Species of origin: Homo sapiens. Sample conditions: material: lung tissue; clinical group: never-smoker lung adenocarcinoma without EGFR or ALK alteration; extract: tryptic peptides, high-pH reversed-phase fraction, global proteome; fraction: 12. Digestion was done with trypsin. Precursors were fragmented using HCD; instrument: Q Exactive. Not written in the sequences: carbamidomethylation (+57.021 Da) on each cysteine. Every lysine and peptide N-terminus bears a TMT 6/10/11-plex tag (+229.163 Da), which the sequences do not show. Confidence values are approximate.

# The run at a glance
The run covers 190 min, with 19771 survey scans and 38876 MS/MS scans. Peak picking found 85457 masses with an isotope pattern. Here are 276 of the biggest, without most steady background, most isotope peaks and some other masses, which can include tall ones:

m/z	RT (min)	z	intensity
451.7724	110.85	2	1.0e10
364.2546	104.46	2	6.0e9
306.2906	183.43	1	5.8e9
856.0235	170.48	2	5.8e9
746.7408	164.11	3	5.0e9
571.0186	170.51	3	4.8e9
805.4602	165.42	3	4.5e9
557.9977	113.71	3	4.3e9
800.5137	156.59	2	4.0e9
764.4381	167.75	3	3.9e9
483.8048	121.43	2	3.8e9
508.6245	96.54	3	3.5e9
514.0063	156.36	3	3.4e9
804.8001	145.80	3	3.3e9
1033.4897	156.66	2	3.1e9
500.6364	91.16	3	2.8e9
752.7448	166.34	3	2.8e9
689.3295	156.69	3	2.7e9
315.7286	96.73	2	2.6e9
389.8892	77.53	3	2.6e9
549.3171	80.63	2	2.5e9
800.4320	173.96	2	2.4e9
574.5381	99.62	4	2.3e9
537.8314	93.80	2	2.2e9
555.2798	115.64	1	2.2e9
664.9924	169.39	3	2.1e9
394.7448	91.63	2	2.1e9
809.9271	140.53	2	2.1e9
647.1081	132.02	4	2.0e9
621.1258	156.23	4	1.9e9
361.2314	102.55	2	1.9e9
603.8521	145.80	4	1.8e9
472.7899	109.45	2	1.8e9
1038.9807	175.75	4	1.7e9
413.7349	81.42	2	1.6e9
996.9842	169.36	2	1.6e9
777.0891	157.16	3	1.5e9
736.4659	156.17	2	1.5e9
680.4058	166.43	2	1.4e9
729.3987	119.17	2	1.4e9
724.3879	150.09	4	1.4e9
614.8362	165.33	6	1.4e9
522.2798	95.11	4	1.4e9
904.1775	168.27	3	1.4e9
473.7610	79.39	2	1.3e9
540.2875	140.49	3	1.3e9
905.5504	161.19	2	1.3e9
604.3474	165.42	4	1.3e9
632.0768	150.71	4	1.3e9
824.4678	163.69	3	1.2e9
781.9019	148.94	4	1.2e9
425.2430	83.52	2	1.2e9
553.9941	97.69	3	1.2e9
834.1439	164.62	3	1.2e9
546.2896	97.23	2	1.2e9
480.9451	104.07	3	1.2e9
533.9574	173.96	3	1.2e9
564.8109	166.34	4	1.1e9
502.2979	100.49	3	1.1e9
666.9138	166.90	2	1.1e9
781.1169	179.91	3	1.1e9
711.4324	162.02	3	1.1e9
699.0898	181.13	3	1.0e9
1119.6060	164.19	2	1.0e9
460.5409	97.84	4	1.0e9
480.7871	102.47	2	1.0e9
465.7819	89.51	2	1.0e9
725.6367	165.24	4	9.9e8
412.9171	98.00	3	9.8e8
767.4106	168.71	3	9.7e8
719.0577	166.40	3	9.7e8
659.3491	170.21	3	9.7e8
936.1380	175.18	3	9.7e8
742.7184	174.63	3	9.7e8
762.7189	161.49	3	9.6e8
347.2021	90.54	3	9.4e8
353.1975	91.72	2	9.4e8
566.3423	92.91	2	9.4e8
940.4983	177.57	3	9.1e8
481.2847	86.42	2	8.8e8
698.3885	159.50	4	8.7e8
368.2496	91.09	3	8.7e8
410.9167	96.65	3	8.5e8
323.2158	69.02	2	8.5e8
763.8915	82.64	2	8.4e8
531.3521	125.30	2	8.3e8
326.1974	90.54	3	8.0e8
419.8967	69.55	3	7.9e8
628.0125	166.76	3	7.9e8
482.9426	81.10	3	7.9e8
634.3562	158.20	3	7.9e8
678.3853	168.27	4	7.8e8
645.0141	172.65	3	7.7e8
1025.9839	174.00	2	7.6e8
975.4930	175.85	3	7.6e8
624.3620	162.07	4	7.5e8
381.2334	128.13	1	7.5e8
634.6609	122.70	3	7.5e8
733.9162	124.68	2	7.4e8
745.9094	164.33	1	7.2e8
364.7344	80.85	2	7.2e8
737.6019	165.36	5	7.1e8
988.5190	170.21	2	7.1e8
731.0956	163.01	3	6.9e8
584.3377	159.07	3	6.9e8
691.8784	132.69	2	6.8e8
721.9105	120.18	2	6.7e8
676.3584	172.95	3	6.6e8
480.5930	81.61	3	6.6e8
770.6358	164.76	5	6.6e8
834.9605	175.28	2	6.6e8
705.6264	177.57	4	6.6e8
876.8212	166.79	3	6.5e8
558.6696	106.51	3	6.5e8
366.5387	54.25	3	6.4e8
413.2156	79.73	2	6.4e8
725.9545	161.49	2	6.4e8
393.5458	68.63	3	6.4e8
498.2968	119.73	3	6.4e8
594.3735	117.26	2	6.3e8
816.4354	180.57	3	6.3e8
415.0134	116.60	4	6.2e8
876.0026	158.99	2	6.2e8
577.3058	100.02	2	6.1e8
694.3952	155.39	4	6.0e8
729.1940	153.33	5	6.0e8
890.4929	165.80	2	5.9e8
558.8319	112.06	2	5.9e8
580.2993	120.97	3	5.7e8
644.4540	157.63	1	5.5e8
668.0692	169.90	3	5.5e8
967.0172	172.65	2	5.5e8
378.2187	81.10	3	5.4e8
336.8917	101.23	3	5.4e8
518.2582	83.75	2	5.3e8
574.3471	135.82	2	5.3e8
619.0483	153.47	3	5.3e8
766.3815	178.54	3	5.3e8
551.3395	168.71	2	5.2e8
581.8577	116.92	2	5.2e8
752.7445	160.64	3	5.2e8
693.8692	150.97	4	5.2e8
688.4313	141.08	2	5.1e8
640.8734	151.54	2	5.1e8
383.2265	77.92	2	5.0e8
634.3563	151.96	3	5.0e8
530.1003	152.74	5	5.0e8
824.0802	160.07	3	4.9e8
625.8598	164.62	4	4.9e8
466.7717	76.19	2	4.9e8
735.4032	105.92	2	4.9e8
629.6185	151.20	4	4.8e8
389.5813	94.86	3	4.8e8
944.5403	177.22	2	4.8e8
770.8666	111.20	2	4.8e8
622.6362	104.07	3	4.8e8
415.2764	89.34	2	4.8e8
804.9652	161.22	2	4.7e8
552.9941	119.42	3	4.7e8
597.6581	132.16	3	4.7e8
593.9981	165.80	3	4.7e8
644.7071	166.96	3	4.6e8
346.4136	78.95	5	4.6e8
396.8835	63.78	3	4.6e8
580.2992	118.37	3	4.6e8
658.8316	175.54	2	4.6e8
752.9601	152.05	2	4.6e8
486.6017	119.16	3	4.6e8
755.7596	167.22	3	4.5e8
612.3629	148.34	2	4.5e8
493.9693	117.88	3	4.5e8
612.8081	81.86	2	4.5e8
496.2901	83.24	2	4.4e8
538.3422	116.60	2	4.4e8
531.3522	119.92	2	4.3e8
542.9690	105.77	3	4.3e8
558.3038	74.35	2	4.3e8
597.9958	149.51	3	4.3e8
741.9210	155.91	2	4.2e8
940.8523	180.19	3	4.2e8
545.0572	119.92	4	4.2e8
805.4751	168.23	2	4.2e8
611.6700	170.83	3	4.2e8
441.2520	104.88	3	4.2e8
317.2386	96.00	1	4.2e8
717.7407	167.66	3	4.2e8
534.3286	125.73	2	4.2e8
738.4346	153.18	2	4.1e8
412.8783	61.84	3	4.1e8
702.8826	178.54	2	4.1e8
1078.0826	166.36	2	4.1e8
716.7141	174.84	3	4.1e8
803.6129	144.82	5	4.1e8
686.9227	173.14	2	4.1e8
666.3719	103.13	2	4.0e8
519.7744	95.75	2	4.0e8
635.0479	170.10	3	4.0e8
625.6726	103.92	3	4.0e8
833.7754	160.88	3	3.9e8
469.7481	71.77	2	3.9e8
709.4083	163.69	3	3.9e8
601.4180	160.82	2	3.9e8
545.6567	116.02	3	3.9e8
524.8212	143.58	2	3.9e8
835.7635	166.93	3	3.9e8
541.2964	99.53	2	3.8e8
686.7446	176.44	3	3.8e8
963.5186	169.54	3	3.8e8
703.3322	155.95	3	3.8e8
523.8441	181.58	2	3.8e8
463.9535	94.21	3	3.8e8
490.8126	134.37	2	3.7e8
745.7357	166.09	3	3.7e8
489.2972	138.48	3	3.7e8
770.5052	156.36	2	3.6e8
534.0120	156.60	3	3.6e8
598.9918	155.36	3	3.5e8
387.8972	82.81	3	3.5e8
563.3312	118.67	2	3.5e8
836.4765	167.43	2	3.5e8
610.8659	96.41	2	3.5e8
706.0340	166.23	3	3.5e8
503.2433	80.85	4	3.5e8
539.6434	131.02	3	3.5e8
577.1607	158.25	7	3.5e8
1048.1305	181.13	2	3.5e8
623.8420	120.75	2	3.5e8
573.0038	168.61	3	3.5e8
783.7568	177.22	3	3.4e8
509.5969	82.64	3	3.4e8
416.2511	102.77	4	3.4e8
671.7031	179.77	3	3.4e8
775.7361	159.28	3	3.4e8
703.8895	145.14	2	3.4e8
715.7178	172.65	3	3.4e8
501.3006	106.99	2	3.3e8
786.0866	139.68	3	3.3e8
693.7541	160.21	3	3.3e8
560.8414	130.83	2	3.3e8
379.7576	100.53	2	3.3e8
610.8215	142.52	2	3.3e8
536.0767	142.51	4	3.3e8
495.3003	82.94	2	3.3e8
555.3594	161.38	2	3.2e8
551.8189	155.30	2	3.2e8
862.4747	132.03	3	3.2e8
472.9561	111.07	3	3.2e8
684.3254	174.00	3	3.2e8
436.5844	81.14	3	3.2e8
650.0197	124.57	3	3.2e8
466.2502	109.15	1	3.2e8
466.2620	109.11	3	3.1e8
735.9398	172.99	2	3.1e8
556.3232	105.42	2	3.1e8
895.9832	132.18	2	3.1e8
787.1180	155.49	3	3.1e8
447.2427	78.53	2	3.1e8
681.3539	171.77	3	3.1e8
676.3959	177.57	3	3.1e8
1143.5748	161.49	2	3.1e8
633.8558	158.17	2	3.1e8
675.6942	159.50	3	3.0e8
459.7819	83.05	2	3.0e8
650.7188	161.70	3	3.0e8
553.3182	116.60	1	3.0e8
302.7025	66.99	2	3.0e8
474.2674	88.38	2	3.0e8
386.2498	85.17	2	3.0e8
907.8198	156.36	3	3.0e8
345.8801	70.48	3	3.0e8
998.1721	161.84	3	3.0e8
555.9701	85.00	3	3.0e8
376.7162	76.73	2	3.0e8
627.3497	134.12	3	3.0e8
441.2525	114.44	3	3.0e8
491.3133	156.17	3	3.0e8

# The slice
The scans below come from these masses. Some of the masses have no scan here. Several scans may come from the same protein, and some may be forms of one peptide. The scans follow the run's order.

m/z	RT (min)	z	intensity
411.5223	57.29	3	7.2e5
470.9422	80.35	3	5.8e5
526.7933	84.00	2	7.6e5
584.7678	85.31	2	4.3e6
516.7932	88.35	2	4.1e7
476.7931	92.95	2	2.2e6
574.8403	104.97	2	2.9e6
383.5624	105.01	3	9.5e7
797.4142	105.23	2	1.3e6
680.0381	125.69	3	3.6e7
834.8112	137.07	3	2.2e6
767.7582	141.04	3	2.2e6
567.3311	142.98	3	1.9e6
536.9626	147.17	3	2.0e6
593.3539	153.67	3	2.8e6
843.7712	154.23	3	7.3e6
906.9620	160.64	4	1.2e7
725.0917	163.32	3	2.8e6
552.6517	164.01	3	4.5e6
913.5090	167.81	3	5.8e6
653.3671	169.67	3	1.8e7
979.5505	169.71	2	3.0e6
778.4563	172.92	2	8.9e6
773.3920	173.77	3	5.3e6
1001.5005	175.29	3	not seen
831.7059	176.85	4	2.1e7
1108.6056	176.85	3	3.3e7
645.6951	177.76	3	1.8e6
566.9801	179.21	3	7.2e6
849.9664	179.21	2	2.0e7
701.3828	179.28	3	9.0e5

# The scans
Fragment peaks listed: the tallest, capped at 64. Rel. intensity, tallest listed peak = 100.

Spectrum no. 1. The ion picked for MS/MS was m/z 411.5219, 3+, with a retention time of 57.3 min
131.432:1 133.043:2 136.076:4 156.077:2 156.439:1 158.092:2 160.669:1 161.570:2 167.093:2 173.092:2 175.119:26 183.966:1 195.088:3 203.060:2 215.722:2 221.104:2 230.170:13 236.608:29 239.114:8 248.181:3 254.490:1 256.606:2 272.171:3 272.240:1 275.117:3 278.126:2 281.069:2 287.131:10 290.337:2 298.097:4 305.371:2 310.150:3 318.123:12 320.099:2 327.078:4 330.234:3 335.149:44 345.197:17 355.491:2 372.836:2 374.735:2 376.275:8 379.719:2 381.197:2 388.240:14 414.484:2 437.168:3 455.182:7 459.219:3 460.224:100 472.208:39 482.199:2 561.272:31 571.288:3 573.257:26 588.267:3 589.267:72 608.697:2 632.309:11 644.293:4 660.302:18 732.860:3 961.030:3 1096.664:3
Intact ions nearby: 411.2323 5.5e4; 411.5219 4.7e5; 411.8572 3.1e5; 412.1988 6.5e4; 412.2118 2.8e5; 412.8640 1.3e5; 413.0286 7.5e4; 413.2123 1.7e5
Match: DDEATHCR
Certainty: 0.99
Fragment annotation:
133.043: immonium C(cam)
158.092: y1-17
173.092: internal AT
175.119: y1
221.104: internal TH-18
230.170: tag ion
236.608: y3^2+
239.114: internal TH
278.126: y4-18^2+
287.131: y4^2+
298.097: internal HC
310.150: internal ATH
318.123: y2-17
335.149: y2
345.197: b1
455.182: y3-17
460.224: b2
472.208: y3
561.272: a3
573.257: y4
589.267: b3
632.309: a4
644.293: y5
660.302: b4

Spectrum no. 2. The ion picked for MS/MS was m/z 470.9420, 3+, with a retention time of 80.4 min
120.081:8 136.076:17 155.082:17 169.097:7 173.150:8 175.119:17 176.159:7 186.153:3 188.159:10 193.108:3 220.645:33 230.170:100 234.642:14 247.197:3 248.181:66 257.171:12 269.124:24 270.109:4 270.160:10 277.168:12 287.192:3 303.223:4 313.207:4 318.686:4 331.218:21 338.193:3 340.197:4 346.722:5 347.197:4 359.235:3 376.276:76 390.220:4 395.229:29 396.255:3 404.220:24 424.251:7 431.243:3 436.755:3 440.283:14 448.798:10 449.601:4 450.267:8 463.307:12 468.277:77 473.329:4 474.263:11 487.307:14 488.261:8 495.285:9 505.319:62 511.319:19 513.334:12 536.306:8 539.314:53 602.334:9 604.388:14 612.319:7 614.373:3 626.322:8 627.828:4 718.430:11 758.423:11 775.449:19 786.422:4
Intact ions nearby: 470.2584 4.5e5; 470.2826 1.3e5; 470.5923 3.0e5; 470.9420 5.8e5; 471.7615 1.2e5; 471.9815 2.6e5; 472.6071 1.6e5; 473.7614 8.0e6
Match: THAPGNVEK
Certainty: 0.99
Fragment annotation:
155.082: internal PG
169.097: internal AP
230.170: tag ion
234.642: b2^2+
269.124: internal PGN
270.160: b3^2+
303.223: a1
318.686: b4^2+
331.218: b1
338.193: b5-18^2+
347.197: b5^2+
376.276: y1
404.220: b6^2+
436.755: y6^2+
440.283: a2
450.267: b2-18
468.277: b2
487.307: y2-18
505.319: y2
511.319: a3
539.314: b3
604.388: y3
718.430: y4
758.423: y5-17
775.449: y5

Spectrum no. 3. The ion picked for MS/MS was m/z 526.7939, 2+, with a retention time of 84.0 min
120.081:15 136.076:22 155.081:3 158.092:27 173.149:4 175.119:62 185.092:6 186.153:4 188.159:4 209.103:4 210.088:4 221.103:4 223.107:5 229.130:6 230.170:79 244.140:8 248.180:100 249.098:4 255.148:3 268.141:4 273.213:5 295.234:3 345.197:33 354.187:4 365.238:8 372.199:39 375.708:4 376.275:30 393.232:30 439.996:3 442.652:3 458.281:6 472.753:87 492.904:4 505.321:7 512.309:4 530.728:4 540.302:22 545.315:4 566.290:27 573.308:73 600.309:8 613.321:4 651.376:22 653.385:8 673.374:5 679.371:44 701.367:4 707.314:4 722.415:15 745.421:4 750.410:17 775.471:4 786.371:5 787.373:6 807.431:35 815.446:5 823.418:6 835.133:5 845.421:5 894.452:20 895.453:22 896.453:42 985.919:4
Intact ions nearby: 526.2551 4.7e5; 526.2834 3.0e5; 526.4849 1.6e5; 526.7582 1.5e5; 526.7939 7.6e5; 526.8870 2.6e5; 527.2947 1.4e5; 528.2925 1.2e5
Match: unidentified

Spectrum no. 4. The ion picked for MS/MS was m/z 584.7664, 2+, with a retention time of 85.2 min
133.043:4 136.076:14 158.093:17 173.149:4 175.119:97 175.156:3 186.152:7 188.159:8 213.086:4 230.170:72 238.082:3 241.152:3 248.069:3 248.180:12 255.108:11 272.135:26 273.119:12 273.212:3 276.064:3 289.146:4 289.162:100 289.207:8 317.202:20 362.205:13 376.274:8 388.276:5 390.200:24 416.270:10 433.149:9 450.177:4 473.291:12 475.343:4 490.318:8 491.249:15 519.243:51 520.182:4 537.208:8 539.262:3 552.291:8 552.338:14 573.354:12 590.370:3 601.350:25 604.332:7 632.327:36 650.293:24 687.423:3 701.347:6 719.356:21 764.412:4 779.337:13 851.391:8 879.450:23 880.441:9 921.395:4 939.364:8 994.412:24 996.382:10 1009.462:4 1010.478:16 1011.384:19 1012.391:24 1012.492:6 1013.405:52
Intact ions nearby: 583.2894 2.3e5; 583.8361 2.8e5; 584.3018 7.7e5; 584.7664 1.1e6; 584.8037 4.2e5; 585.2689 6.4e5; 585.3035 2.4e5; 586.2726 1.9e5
Match: CELSCDR
Certainty: 0.98
Fragment annotation:
133.043: immonium C(cam)
158.093: y1-17
175.119: y1
230.170: tag ion
248.069: internal SC
272.135: y2-18
273.119: y2-17
276.064: internal CD
362.205: a1
390.200: b1
433.149: y3-17
450.177: y3
491.249: a2
519.243: b2
520.182: y4-17
537.208: y4
604.332: a3
632.327: b3
650.293: y5
701.347: b4-18
719.356: b4
779.337: y6
994.412: b6

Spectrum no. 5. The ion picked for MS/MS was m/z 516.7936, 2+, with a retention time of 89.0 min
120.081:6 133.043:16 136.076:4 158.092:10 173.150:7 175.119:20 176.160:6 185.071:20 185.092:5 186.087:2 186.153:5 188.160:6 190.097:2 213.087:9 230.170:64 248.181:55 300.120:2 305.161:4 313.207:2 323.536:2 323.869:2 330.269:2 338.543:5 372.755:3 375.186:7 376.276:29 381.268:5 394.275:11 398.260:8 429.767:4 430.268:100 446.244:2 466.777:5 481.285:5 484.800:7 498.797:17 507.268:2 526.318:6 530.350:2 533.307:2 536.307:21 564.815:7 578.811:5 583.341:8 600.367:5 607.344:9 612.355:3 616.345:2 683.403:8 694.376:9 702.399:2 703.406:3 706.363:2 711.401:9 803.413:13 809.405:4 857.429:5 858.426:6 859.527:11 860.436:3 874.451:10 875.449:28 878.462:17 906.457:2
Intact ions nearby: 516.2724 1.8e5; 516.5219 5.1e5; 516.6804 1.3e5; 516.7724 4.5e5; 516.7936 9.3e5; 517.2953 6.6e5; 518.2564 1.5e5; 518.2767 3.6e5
Match: PAQGQFR
Certainty: 0.85
Could also be: something else - 0.15
Fragment annotation:
120.081: immonium F
158.092: y1-17
175.119: y1
230.170: tag ion
305.161: y2-17
398.260: b2
507.268: y4
526.318: b3
583.341: b4
683.403: a5
694.376: b5-17
706.363: y6
711.401: b5

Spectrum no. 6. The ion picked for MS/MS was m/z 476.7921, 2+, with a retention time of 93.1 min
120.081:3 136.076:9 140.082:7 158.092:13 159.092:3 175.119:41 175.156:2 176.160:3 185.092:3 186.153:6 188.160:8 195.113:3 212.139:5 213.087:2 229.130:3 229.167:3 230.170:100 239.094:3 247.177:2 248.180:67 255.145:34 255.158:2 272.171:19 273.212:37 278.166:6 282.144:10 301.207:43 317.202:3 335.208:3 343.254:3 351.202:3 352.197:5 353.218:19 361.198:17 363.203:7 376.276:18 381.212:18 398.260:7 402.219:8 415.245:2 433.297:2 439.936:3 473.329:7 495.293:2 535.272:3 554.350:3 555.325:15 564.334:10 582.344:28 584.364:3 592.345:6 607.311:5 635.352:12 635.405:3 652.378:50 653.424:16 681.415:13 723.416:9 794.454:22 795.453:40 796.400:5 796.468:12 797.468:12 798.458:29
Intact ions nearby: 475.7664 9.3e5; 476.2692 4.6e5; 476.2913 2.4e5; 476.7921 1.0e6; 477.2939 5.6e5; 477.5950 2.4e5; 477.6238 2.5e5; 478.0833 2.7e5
Match: APPSVPR
Certainty: 0.95
Fragment annotation:
158.092: y1-17
175.119: y1
230.170: tag ion
255.145: y2-17
272.171: y2
273.212: a1
278.166: y5^2+
282.144: internal PPS
301.207: b1
381.212: internal PPSV
398.260: b2
554.350: a4
555.325: y5
564.334: b4-18
582.344: b4
635.352: y6-17
652.378: y6
681.415: b5

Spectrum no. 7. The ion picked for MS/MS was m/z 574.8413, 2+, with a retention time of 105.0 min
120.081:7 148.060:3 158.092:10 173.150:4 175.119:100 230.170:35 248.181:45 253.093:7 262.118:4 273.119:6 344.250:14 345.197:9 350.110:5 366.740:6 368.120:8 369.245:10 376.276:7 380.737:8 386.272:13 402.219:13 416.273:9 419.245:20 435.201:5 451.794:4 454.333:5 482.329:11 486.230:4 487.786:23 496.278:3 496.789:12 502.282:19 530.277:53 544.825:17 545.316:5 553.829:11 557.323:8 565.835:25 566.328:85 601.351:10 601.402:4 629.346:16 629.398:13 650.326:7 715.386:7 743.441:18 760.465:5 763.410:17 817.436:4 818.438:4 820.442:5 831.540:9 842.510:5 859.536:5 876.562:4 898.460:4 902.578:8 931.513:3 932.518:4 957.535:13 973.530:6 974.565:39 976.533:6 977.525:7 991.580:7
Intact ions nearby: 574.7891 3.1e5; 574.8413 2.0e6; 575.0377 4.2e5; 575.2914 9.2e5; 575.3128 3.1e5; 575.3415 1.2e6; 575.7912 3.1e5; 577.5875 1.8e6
Match: RLFNVDR
Certainty: 0.95
Fragment annotation:
120.081: immonium F
158.092: y1-17
175.119: y1
230.170: tag ion
262.118: internal FN
273.119: y2-17
380.737: b4^2+
386.272: b1
482.329: b2-17
486.230: y4-17
487.786: b6^2+
565.835: precursor-18^2+
566.328: precursor-17^2+
629.398: b3-17
650.326: y5
743.441: b4-17
760.465: b4
763.410: y6
831.540: a5
842.510: b5-17
859.536: b5
957.535: b6-17
974.565: b6

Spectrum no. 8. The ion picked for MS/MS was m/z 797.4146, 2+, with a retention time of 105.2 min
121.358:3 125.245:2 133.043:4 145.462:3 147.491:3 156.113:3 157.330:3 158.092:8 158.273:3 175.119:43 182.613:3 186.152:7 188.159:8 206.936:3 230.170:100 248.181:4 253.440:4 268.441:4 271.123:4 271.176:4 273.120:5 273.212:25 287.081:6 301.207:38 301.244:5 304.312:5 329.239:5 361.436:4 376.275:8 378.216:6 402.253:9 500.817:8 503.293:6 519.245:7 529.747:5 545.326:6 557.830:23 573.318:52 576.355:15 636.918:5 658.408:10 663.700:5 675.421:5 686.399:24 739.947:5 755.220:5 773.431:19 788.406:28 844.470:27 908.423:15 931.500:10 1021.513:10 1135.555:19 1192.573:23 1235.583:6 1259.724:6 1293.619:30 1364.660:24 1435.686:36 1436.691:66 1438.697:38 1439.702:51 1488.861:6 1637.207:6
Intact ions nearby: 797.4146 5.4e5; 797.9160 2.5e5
Match: ATGNLSASCGSALR
Certainty: 0.99
Fragment annotation:
133.043: immonium C(cam)
158.092: y1-17
175.119: y1
230.170: tag ion
271.176: y2-17
273.120: internal TGN
273.212: a1
301.207: b1
402.253: b2
503.293: y5
545.326: a4
573.318: b4
658.408: a5
686.399: b5
773.431: b6
788.406: precursor-18^2+
844.470: b7
908.423: y9
931.500: b8
1021.513: y10
1135.555: y11
1192.573: y12
1235.583: b11
1293.619: y13

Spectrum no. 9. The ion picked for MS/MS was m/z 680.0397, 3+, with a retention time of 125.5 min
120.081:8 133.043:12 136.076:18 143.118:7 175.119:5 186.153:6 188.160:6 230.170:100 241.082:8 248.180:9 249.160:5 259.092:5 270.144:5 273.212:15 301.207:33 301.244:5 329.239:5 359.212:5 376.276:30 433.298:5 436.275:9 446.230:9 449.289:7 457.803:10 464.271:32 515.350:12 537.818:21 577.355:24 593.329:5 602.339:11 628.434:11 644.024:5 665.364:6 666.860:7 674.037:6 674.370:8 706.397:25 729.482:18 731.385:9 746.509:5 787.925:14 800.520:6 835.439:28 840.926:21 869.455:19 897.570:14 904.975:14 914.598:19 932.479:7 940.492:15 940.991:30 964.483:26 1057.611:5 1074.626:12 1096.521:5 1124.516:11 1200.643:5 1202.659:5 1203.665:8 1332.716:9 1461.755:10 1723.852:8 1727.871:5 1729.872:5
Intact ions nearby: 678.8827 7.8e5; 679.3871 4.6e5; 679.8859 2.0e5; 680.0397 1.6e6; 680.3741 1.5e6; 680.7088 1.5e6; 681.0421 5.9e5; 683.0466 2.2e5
Match: AYLEEECPATLRK
Certainty: 0.99
Fragment annotation:
133.043: immonium C(cam)
136.076: immonium Y
230.170: tag ion
241.082: internal EE-18
259.092: internal EE
270.144: internal PAT
273.212: a1
301.207: b1
376.276: y1
436.275: a2
449.289: y6-17^2+
457.803: y6^2+
464.271: b2
515.350: y2-17
537.818: y7^2+
577.355: b3
593.329: y8-18^2+
602.339: y8^2+
628.434: y3-17
666.860: y9^2+
674.037: precursor-18^3+
674.370: precursor-17^3+
706.397: b4
729.482: y4-17
731.385: y10^2+
746.509: y4
787.925: y11^2+
800.520: y5-17
835.439: b5
869.455: y12^2+
897.570: y6-17
914.598: y6
964.483: b6
1057.611: y7-17
1074.626: y7
1096.521: a7
1124.516: b7
1203.665: y8
1332.716: y9
1461.755: y10

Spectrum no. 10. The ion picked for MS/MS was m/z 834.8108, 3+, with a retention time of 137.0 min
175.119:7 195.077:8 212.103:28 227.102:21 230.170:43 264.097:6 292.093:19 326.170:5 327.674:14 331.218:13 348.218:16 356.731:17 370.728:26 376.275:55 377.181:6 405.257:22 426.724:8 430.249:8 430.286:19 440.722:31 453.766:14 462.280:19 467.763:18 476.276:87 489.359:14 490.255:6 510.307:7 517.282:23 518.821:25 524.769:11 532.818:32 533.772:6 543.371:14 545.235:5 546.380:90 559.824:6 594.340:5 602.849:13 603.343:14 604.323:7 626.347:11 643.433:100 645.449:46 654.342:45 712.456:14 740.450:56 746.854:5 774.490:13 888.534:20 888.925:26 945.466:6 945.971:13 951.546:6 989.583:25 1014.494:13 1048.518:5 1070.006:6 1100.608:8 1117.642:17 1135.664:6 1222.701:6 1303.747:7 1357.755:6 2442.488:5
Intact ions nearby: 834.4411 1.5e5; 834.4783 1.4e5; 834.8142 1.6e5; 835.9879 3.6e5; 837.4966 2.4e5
Match: TVLM(ox)NPNIASVQTNEVGLK
Certainty: 0.90
Fragment annotation:
230.170: tag ion
331.218: b1
376.275: y1
430.286: b2
489.359: y2
543.371: b3
546.380: y3
645.449: y4
740.450: b5-64
774.490: y5
888.534: y6
951.546: b7-64
989.583: y7
1100.608: y8-17
1117.642: y8
1135.664: b9-64
1222.701: b10-64
1303.747: y10
1357.755: y11-17

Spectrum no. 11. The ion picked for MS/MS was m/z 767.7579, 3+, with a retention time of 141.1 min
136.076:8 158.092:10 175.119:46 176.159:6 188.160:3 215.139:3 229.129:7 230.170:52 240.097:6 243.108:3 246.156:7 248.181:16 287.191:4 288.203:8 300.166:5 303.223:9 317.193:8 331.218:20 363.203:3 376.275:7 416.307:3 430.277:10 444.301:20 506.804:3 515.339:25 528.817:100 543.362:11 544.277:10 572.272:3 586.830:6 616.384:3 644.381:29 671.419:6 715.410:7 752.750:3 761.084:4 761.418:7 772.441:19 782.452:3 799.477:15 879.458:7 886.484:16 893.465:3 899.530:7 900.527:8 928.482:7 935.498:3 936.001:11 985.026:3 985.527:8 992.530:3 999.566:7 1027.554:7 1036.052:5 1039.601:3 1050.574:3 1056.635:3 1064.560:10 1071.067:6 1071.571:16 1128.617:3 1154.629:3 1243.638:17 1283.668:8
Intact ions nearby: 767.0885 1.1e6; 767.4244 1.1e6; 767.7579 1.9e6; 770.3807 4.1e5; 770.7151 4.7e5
Match: TLAEQNLEDTRQQLLAAR as its M+2 isotope
Certainty: 0.99
Fragment annotation:
158.092: y1-17
175.119: y1
229.129: y2-17
230.170: tag ion
243.108: internal QN
246.156: y2
300.166: y3-17
303.223: a1
317.193: y3
331.218: b1
416.307: a2
430.277: y4
444.301: b2
515.339: b3
528.817: y9^2+
543.362: y5
616.384: a4
644.381: b4
671.419: y6
761.084: precursor-18^3+
761.418: precursor-17^3+
772.441: b5
782.452: y7-17
799.477: y7
886.484: b6
928.482: y16^2+
935.498: b14^2+
936.001: b14^2+ M+1
985.026: y17^2+
985.527: y17^2+ M+1
999.566: b7
1027.554: b16^2+
1039.601: y9-17
1056.635: y9
1128.617: b8
1154.629: y10-17
1243.638: b9
1283.668: y11-17

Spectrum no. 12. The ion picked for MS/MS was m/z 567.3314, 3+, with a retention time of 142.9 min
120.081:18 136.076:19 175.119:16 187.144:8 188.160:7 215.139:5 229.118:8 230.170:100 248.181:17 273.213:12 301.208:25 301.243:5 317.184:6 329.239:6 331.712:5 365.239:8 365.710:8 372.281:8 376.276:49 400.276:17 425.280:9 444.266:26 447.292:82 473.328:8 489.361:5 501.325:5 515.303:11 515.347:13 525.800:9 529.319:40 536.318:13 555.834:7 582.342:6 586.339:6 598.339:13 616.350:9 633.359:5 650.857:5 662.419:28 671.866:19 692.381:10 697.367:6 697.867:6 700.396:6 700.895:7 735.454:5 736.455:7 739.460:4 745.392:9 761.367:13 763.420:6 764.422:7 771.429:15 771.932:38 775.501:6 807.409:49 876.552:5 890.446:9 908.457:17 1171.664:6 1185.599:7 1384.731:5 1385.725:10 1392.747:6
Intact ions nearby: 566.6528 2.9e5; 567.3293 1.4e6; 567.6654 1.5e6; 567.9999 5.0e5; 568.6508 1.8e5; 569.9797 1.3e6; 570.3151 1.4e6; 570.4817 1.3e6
Match: AVEYDTLFRK
Certainty: 0.99
Fragment annotation:
120.081: immonium F
136.076: immonium Y
187.144: internal TL-28
215.139: internal TL
229.118: internal VE
230.170: tag ion
273.213: a1
301.208: b1
331.712: y3-17^2+
372.281: a2
376.276: y1
400.276: b2
447.292: y5^2+
501.325: a3
515.347: y2-17
529.319: b3
586.339: y7^2+
650.857: y8^2+
662.419: y3-17
692.381: b4
700.396: y9^2+
700.895: y9^2+ M+1
775.501: y4-17
807.409: b5
876.552: y5-17
890.446: b6-18
908.457: b6
1171.664: y7

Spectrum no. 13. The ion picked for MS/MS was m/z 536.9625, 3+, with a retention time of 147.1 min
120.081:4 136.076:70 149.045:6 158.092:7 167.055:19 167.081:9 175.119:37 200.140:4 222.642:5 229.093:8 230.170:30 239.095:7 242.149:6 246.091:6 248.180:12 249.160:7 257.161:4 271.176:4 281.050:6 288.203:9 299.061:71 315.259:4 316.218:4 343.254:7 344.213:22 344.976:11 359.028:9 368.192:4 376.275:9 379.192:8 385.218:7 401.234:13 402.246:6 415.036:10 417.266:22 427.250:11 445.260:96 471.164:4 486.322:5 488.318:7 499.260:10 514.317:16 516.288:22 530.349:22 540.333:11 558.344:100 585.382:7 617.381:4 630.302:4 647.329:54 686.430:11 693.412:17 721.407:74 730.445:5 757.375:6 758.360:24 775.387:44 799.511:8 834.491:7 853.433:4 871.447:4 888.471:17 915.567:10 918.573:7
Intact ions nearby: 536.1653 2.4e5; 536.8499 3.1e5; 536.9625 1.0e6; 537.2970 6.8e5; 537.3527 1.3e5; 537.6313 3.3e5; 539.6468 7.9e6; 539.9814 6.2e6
Match: NTLYLQMNNLR
Certainty: 0.99
Fragment annotation:
136.076: immonium Y
158.092: y1-17
175.119: y1
229.093: internal NN
230.170: tag ion
242.149: internal LQ
246.091: internal MN
271.176: y2-17
288.203: y2
316.218: a1
344.213: b1
385.218: y3-17
402.246: y3
417.266: a2
427.250: b2-18
445.260: b2
499.260: y4-17
516.288: y4
530.349: a3
540.333: b3-18
558.344: b3
630.302: y5-17
647.329: y5
693.412: a4
721.407: b4
758.360: y6-17
775.387: y6
834.491: b5
871.447: y7-17
888.471: y7

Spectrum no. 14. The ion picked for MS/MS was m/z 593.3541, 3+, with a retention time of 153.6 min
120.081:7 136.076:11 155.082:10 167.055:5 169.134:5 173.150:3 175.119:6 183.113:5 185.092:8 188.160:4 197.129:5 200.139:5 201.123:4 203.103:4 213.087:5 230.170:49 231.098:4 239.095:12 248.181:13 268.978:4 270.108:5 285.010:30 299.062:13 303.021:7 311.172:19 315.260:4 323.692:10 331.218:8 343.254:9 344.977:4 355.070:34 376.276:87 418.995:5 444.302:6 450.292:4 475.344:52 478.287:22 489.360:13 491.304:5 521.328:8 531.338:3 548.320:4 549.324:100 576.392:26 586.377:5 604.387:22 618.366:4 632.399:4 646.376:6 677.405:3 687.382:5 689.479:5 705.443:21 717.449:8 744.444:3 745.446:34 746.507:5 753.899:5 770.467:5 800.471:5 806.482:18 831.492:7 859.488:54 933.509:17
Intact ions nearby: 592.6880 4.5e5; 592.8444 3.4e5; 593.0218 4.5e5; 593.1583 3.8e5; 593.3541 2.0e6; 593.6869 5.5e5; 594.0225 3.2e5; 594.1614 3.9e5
Match: TFAPVNITTEVK
Certainty: 0.99
Fragment annotation:
120.081: immonium F
169.134: internal PV-28
185.092: internal TT-18
197.129: internal PV
203.103: internal TT
213.087: internal TE-18
230.170: tag ion
231.098: internal TE
311.172: internal PVN
331.218: b1
376.276: y1
450.292: a2
475.344: y2
478.287: b2
521.328: a3
549.324: b3
586.377: y3-18
604.387: y3
646.376: b4
717.449: a5
745.446: b5
806.482: y5
831.492: a6
859.488: b6

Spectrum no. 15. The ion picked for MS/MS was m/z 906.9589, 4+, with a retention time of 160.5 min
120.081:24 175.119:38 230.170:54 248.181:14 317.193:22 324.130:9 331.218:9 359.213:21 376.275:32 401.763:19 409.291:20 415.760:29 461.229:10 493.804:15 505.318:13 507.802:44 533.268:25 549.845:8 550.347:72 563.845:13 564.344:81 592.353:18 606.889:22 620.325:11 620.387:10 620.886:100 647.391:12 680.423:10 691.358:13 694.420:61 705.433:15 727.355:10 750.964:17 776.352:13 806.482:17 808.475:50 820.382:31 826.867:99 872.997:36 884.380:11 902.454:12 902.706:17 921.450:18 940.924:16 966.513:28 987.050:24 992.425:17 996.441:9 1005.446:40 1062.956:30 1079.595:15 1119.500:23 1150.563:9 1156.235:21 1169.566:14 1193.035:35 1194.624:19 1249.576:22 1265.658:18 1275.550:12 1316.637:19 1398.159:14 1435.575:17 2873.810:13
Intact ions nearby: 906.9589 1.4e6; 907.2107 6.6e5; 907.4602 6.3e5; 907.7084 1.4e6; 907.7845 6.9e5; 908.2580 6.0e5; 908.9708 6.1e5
Match: ENKPSIIFIDEIDSLCGSRSENESEAAR
Certainty: 0.99
Fragment annotation:
120.081: immonium F
175.119: y1
230.170: tag ion
317.193: y3
331.218: a1
359.213: b1
415.760: b3^2+
507.802: b5^2+
533.268: y5
564.344: b6^2+
620.886: b7^2+
694.420: b8^2+
750.964: b9^2+
776.352: y7
808.475: b10^2+
826.867: y15^2+
872.997: b11^2+
884.380: y16^2+
902.454: precursor-18^4+
902.706: precursor-17^4+
940.924: y17^2+
987.050: b13^2+
992.425: y9
996.441: y18-18^2+
1005.446: y18^2+
1062.956: y19^2+
1119.500: y20^2+
1193.035: y21^2+
1249.576: y22^2+
1275.550: y12-17
1398.159: y25^2+
1435.575: y13-17

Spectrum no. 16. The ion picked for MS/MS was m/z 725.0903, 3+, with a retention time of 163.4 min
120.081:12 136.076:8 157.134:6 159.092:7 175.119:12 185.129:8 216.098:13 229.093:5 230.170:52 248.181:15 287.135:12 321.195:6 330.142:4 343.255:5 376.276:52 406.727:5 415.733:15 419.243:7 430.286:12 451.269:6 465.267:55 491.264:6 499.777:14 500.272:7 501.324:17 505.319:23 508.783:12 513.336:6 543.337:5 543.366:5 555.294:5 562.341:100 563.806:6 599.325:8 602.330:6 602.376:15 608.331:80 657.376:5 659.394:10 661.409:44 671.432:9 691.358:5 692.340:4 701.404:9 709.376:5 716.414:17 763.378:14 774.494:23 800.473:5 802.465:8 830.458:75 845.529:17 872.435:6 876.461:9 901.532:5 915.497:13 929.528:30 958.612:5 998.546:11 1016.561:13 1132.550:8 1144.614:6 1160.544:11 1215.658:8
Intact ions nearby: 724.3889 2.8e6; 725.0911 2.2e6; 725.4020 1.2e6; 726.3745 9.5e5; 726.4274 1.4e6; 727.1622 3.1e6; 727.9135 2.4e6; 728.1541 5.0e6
Match: SLATGGNVSQALALVGEK
Certainty: 0.99
Fragment annotation:
157.134: internal LA-28
185.129: internal LA
216.098: internal SQ
229.093: internal GGN
230.170: tag ion
287.135: internal SQA
330.142: internal TGGN
376.276: y1
430.286: b2
501.324: b3
505.319: y2
562.341: y3
602.376: b4
659.394: b5
661.409: y4
716.414: b6
774.494: y5
802.465: a7
830.458: b7
845.529: y6
901.532: a8
929.528: b8
958.612: y7
998.546: b9-18
1016.561: b9
1144.614: b10
1215.658: b11

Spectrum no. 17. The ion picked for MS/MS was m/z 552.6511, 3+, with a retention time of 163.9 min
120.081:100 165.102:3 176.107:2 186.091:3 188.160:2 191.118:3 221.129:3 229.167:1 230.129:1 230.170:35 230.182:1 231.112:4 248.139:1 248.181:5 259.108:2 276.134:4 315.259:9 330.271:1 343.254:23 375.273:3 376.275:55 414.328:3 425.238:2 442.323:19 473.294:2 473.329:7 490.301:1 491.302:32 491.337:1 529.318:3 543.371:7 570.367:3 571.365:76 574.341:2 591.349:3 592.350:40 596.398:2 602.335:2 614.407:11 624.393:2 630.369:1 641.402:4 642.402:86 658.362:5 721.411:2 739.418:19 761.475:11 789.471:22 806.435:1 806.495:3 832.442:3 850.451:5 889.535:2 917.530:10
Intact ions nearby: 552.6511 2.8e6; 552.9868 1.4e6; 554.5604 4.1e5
Match: LVQ(deam)AFQFTDK
Certainty: 0.99
Fragment annotation:
120.081: immonium F
230.170: tag ion
248.139: internal FQ-28
276.134: internal FQ
315.259: a1
343.254: b1
376.275: y1
414.328: a2
425.238: y5-18^2+
442.323: b2
473.294: y2-18
491.302: y2
543.371: a3
571.365: b3
574.341: y3-18
592.350: y3
614.407: a4
624.393: b4-18
642.402: b4
721.411: y4-18
739.418: y4
761.475: a5
789.471: b5
850.451: y5-17
889.535: a6
917.530: b6

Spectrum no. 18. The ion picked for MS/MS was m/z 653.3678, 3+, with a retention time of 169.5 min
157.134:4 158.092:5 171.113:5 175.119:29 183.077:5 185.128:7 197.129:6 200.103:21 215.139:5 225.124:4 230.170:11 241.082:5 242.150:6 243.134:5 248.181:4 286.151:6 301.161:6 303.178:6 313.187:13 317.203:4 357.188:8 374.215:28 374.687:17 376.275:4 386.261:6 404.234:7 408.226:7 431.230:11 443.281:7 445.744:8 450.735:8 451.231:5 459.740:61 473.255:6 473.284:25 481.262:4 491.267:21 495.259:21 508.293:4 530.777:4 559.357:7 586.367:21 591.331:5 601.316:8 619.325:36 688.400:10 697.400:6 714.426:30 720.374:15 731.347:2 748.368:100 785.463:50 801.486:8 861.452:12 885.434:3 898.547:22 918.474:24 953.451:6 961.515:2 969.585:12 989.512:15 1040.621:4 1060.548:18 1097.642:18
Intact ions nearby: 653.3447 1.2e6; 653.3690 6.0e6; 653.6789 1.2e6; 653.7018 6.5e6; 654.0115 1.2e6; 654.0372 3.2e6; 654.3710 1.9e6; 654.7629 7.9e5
Match: SSSQELGAALAQLVAQR
Certainty: 0.99
Fragment annotation:
157.134: internal AL-28
158.092: y1-17
171.113: internal LG
175.119: y1
185.128: internal AL
200.103: internal AQ
215.139: internal EL-28
225.124: internal EL-18
230.170: tag ion
242.150: internal QL
243.134: internal EL
286.151: y2-17
303.178: y2
313.187: internal LAQ
317.203: b1
357.188: y3-17
374.215: y3
404.234: b2
473.255: b3-18
473.284: y4
491.267: b3
586.367: y5
591.331: a4
601.316: b4-18
619.325: b4
697.400: y6-17
714.426: y6
720.374: a5
731.347: b5-17
748.368: b5
785.463: y7
861.452: b6
898.547: y8
918.474: b7
961.515: a8
969.585: y9
989.512: b8
1040.621: y10
1060.548: b9
1097.642: y11

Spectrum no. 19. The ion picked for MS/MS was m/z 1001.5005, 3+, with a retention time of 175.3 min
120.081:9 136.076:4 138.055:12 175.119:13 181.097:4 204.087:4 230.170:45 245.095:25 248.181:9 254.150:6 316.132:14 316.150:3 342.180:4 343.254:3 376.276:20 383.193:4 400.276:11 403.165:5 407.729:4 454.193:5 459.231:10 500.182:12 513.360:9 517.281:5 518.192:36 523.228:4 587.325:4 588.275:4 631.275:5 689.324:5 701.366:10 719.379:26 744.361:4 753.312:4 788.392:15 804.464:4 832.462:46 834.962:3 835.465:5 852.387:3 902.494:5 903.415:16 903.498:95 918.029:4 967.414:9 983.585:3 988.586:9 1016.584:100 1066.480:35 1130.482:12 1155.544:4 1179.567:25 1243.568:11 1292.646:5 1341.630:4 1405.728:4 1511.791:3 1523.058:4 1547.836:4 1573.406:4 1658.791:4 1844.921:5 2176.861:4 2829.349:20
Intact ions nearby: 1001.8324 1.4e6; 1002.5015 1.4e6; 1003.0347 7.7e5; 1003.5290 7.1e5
Match: GTETTLALPM(ox)ASDLLLYDVTENSM(ox)R
Certainty: 0.99
Fragment annotation:
136.076: immonium Y
175.119: y1
230.170: tag ion
245.095: internal PM(ox)
316.132: internal PM(ox)A
316.150: internal SDL
403.165: internal PM(ox)AS
459.231: y4-64
517.281: b3
518.192: internal PM(ox)ASD
523.228: y4
588.275: y5-64
631.275: internal PM(ox)ASDL
689.324: y6-64
701.366: b5-18
719.379: b5
753.312: y6
788.392: y7-64
804.464: a6
832.462: b6
852.387: y7
903.415: y8-64
903.498: b7
967.414: y8
988.586: a8
1016.584: b8
1066.480: y9-64
1130.482: y9
1179.567: y10-64
1243.568: y10
1292.646: y11-64
1405.728: y12-64

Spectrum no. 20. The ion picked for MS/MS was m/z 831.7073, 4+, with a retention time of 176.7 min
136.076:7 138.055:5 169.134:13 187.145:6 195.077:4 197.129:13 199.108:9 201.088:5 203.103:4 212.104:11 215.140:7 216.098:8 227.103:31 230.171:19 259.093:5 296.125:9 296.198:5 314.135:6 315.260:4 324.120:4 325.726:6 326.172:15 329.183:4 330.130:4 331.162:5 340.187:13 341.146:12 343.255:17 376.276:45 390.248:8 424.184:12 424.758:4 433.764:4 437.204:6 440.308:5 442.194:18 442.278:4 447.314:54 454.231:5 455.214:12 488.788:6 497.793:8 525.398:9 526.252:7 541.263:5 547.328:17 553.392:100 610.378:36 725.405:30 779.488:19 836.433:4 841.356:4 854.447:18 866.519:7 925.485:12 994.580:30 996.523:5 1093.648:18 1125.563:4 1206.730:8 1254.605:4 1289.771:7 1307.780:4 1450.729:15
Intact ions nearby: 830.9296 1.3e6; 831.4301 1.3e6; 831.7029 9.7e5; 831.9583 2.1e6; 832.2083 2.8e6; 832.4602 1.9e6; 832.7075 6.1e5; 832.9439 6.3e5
Match: LPIPESQVITINPELPVEEAAEDYAK
Certainty: 0.99
Fragment annotation:
136.076: immonium Y
169.134: internal PV-28
187.145: internal IT-28
197.129: internal PV
199.108: internal PE-28
201.088: internal EA
212.104: internal NP
215.140: internal IT
216.098: internal SQ
227.103: internal PE
230.171: tag ion
259.093: internal EE
296.125: internal PES-18
314.135: internal PES
315.260: a1
326.172: internal PVE
329.183: internal TIN
330.130: internal EEA
340.187: internal IPE
341.146: internal NPE
343.255: b1
376.276: y1
440.308: b2
442.194: internal PESQ
447.314: y2
454.231: internal INPE
455.214: internal PVEE
525.398: a3
526.252: internal PVEEA
541.263: internal PESQV
553.392: b3
610.378: y3
725.405: y4
779.488: b5
836.433: y5-18
854.447: y5
866.519: b6
925.485: y6
994.580: b7
996.523: y7
1093.648: b8
1125.563: y8
1206.730: b9
1254.605: y9
1289.771: b10-18
1307.780: b10
1450.729: y11

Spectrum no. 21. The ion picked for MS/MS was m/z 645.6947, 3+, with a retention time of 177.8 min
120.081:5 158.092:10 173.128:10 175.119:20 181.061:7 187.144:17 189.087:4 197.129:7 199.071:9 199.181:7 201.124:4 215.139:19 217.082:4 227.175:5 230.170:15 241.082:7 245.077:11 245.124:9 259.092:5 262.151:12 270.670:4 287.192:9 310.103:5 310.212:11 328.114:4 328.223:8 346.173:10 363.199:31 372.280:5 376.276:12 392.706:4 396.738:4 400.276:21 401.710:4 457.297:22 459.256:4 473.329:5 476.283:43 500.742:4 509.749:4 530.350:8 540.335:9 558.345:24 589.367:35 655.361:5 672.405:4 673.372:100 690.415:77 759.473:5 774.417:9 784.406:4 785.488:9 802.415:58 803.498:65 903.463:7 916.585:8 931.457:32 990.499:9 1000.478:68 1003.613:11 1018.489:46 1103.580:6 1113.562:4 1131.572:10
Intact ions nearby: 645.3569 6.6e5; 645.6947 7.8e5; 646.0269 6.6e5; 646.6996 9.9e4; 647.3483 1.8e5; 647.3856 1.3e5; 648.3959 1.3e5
Match: no confident match

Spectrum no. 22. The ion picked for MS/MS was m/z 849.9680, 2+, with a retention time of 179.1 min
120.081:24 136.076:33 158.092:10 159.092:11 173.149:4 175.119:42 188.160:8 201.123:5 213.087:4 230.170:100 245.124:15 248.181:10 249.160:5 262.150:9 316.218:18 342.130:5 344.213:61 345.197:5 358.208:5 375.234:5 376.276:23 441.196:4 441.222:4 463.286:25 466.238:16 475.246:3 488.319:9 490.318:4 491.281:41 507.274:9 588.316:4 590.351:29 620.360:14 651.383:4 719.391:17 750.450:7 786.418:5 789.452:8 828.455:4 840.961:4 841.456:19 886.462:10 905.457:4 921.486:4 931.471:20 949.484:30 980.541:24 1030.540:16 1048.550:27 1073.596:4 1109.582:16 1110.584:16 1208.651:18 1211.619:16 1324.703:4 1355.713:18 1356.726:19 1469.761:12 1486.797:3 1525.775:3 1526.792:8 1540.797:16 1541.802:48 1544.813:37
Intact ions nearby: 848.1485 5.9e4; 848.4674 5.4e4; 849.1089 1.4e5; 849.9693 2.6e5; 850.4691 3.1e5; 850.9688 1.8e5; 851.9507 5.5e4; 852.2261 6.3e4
Match: NFVEETVYLLSR
Certainty: 0.99
Fragment annotation:
120.081: immonium F
136.076: immonium Y
158.092: y1-17
175.119: y1
201.123: internal TV
230.170: tag ion
245.124: y2-17
262.150: y2
316.218: a1
344.213: b1
358.208: y3-17
375.234: y3
463.286: a2
488.319: y4
491.281: b2
590.351: b3
651.383: y5
719.391: b4
750.450: y6
840.961: precursor-18^2+
841.456: precursor-17^2+
921.486: a6
931.471: b6-18
949.484: b6
980.541: y8
1030.540: b7-18
1048.550: b7
1109.582: y9
1110.584: y9 M+1
1208.651: y10
1211.619: b8
1324.703: b9
1355.713: y11
1356.726: y11 M+1

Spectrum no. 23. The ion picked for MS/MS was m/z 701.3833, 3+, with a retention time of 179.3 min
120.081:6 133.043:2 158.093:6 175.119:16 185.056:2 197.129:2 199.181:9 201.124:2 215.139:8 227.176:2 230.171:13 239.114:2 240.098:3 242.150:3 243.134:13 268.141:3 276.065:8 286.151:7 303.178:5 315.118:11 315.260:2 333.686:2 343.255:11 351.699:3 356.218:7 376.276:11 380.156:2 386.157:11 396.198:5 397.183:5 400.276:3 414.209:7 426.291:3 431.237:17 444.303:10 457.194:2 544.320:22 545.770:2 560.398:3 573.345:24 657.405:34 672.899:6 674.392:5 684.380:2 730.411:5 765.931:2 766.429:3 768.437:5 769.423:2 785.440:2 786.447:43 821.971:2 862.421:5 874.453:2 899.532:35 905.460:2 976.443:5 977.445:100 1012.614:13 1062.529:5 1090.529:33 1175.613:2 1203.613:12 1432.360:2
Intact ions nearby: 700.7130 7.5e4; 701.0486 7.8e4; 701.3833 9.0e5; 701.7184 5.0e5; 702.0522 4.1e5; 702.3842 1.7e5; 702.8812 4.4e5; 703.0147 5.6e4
Match: LTEECDLLIEIIQQR
Certainty: 0.99
Fragment annotation:
133.043: immonium C(cam)
158.093: y1-17
175.119: y1
199.181: internal LL-28
215.139: internal IE-28
227.176: internal LL
230.171: tag ion
242.150: internal IQ
243.134: internal IE
276.065: internal CD
286.151: y2-17
303.178: y2
315.260: a1
343.255: b1
356.218: internal LIE
414.209: y3-17
426.291: b2-18
431.237: y3
444.303: b2
544.320: y4
573.345: b3
657.405: y5
684.380: b4-18
768.437: y6-18
769.423: y6-17
786.447: y6
862.421: b5
899.532: y7
977.445: b6
1012.614: y8
1062.529: a7
1090.529: b7
1175.613: a8
1203.613: b8

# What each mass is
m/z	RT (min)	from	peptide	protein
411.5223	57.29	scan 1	DDEATHCR	RUFY1
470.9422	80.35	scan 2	THAPGNVEK	COL14A1
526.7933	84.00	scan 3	not assigned	-
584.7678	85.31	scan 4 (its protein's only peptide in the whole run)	CELSCDR	SRPX2 (rests on one peptide)
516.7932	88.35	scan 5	PAQGQFR	COL14A1
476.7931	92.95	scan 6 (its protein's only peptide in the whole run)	APPSVPR	BLNK (rests on one peptide)
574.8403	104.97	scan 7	RLFNVDR	PSMA3
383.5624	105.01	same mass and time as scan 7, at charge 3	RLFNVDR	PSMA3
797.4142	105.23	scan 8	ATGNLSASCGSALR	RUFY1
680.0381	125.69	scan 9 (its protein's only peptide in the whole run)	AYLEEECPATLRK	AZGP1 (rests on one peptide)
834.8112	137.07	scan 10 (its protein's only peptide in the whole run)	TVLM(ox)NPNIASVQTNEVGLK	CPS1 (rests on one peptide)
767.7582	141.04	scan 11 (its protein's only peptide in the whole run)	TLAEQNLEDTRQQLLAAR as its M+2 isotope	GOLGA1 (rests on one peptide)
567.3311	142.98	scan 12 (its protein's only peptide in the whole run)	AVEYDTLFRK	AP1G2 (rests on one peptide)
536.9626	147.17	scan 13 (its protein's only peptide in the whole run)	NTLYLQMNNLR	IGHV3-38 (rests on one peptide)
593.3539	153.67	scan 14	TFAPVNITTEVK	EEF1A2
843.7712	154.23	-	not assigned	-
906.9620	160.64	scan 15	ENKPSIIFIDEIDSLCGSRSENESEAAR	VPS4B
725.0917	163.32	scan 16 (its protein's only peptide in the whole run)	SLATGGNVSQALALVGEK	VPS8 (rests on one peptide)
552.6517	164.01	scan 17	LVQ(deam)AFQFTDK	PRDX1
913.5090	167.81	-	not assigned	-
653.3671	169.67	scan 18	SSSQELGAALAQLVAQR	PGLS
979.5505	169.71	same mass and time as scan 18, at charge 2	SSSQELGAALAQLVAQR	PGLS
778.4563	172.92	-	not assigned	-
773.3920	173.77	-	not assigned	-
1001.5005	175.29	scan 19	GTETTLALPM(ox)ASDLLLYDVTENSM(ox)R	COL14A1
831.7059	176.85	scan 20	LPIPESQVITINPELPVEEAAEDYAK	PGLS
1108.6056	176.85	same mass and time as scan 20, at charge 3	LPIPESQVITINPELPVEEAAEDYAK	PGLS
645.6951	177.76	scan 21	not assigned	-
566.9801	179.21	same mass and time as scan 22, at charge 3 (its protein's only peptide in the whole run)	NFVEETVYLLSR	VPS41 (rests on one peptide)
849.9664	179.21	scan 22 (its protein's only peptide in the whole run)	NFVEETVYLLSR	VPS41 (rests on one peptide)
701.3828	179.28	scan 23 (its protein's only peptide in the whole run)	LTEECDLLIEIIQQR	MID1 (rests on one peptide)

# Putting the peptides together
- Scans 1 and 8: 2 peptides of RUN and FYVE domain-containing protein 1 (RUFY1, Q96T51). These scans cover residues 73-86 and 642-649 of its 708 residues.
- Scans 2, 5 and 19: 3 peptides of Collagen alpha-1(XIV) chain (COL14A1, Q05707). These scans cover residues 110-116, 374-382 and 436-460 of its 1796 residues.
- Scans 18 and 20: 2 peptides of 6-phosphogluconolactonase (PGLS, O95336). These scans cover residues 13-29 and 103-128 of its 258 residues.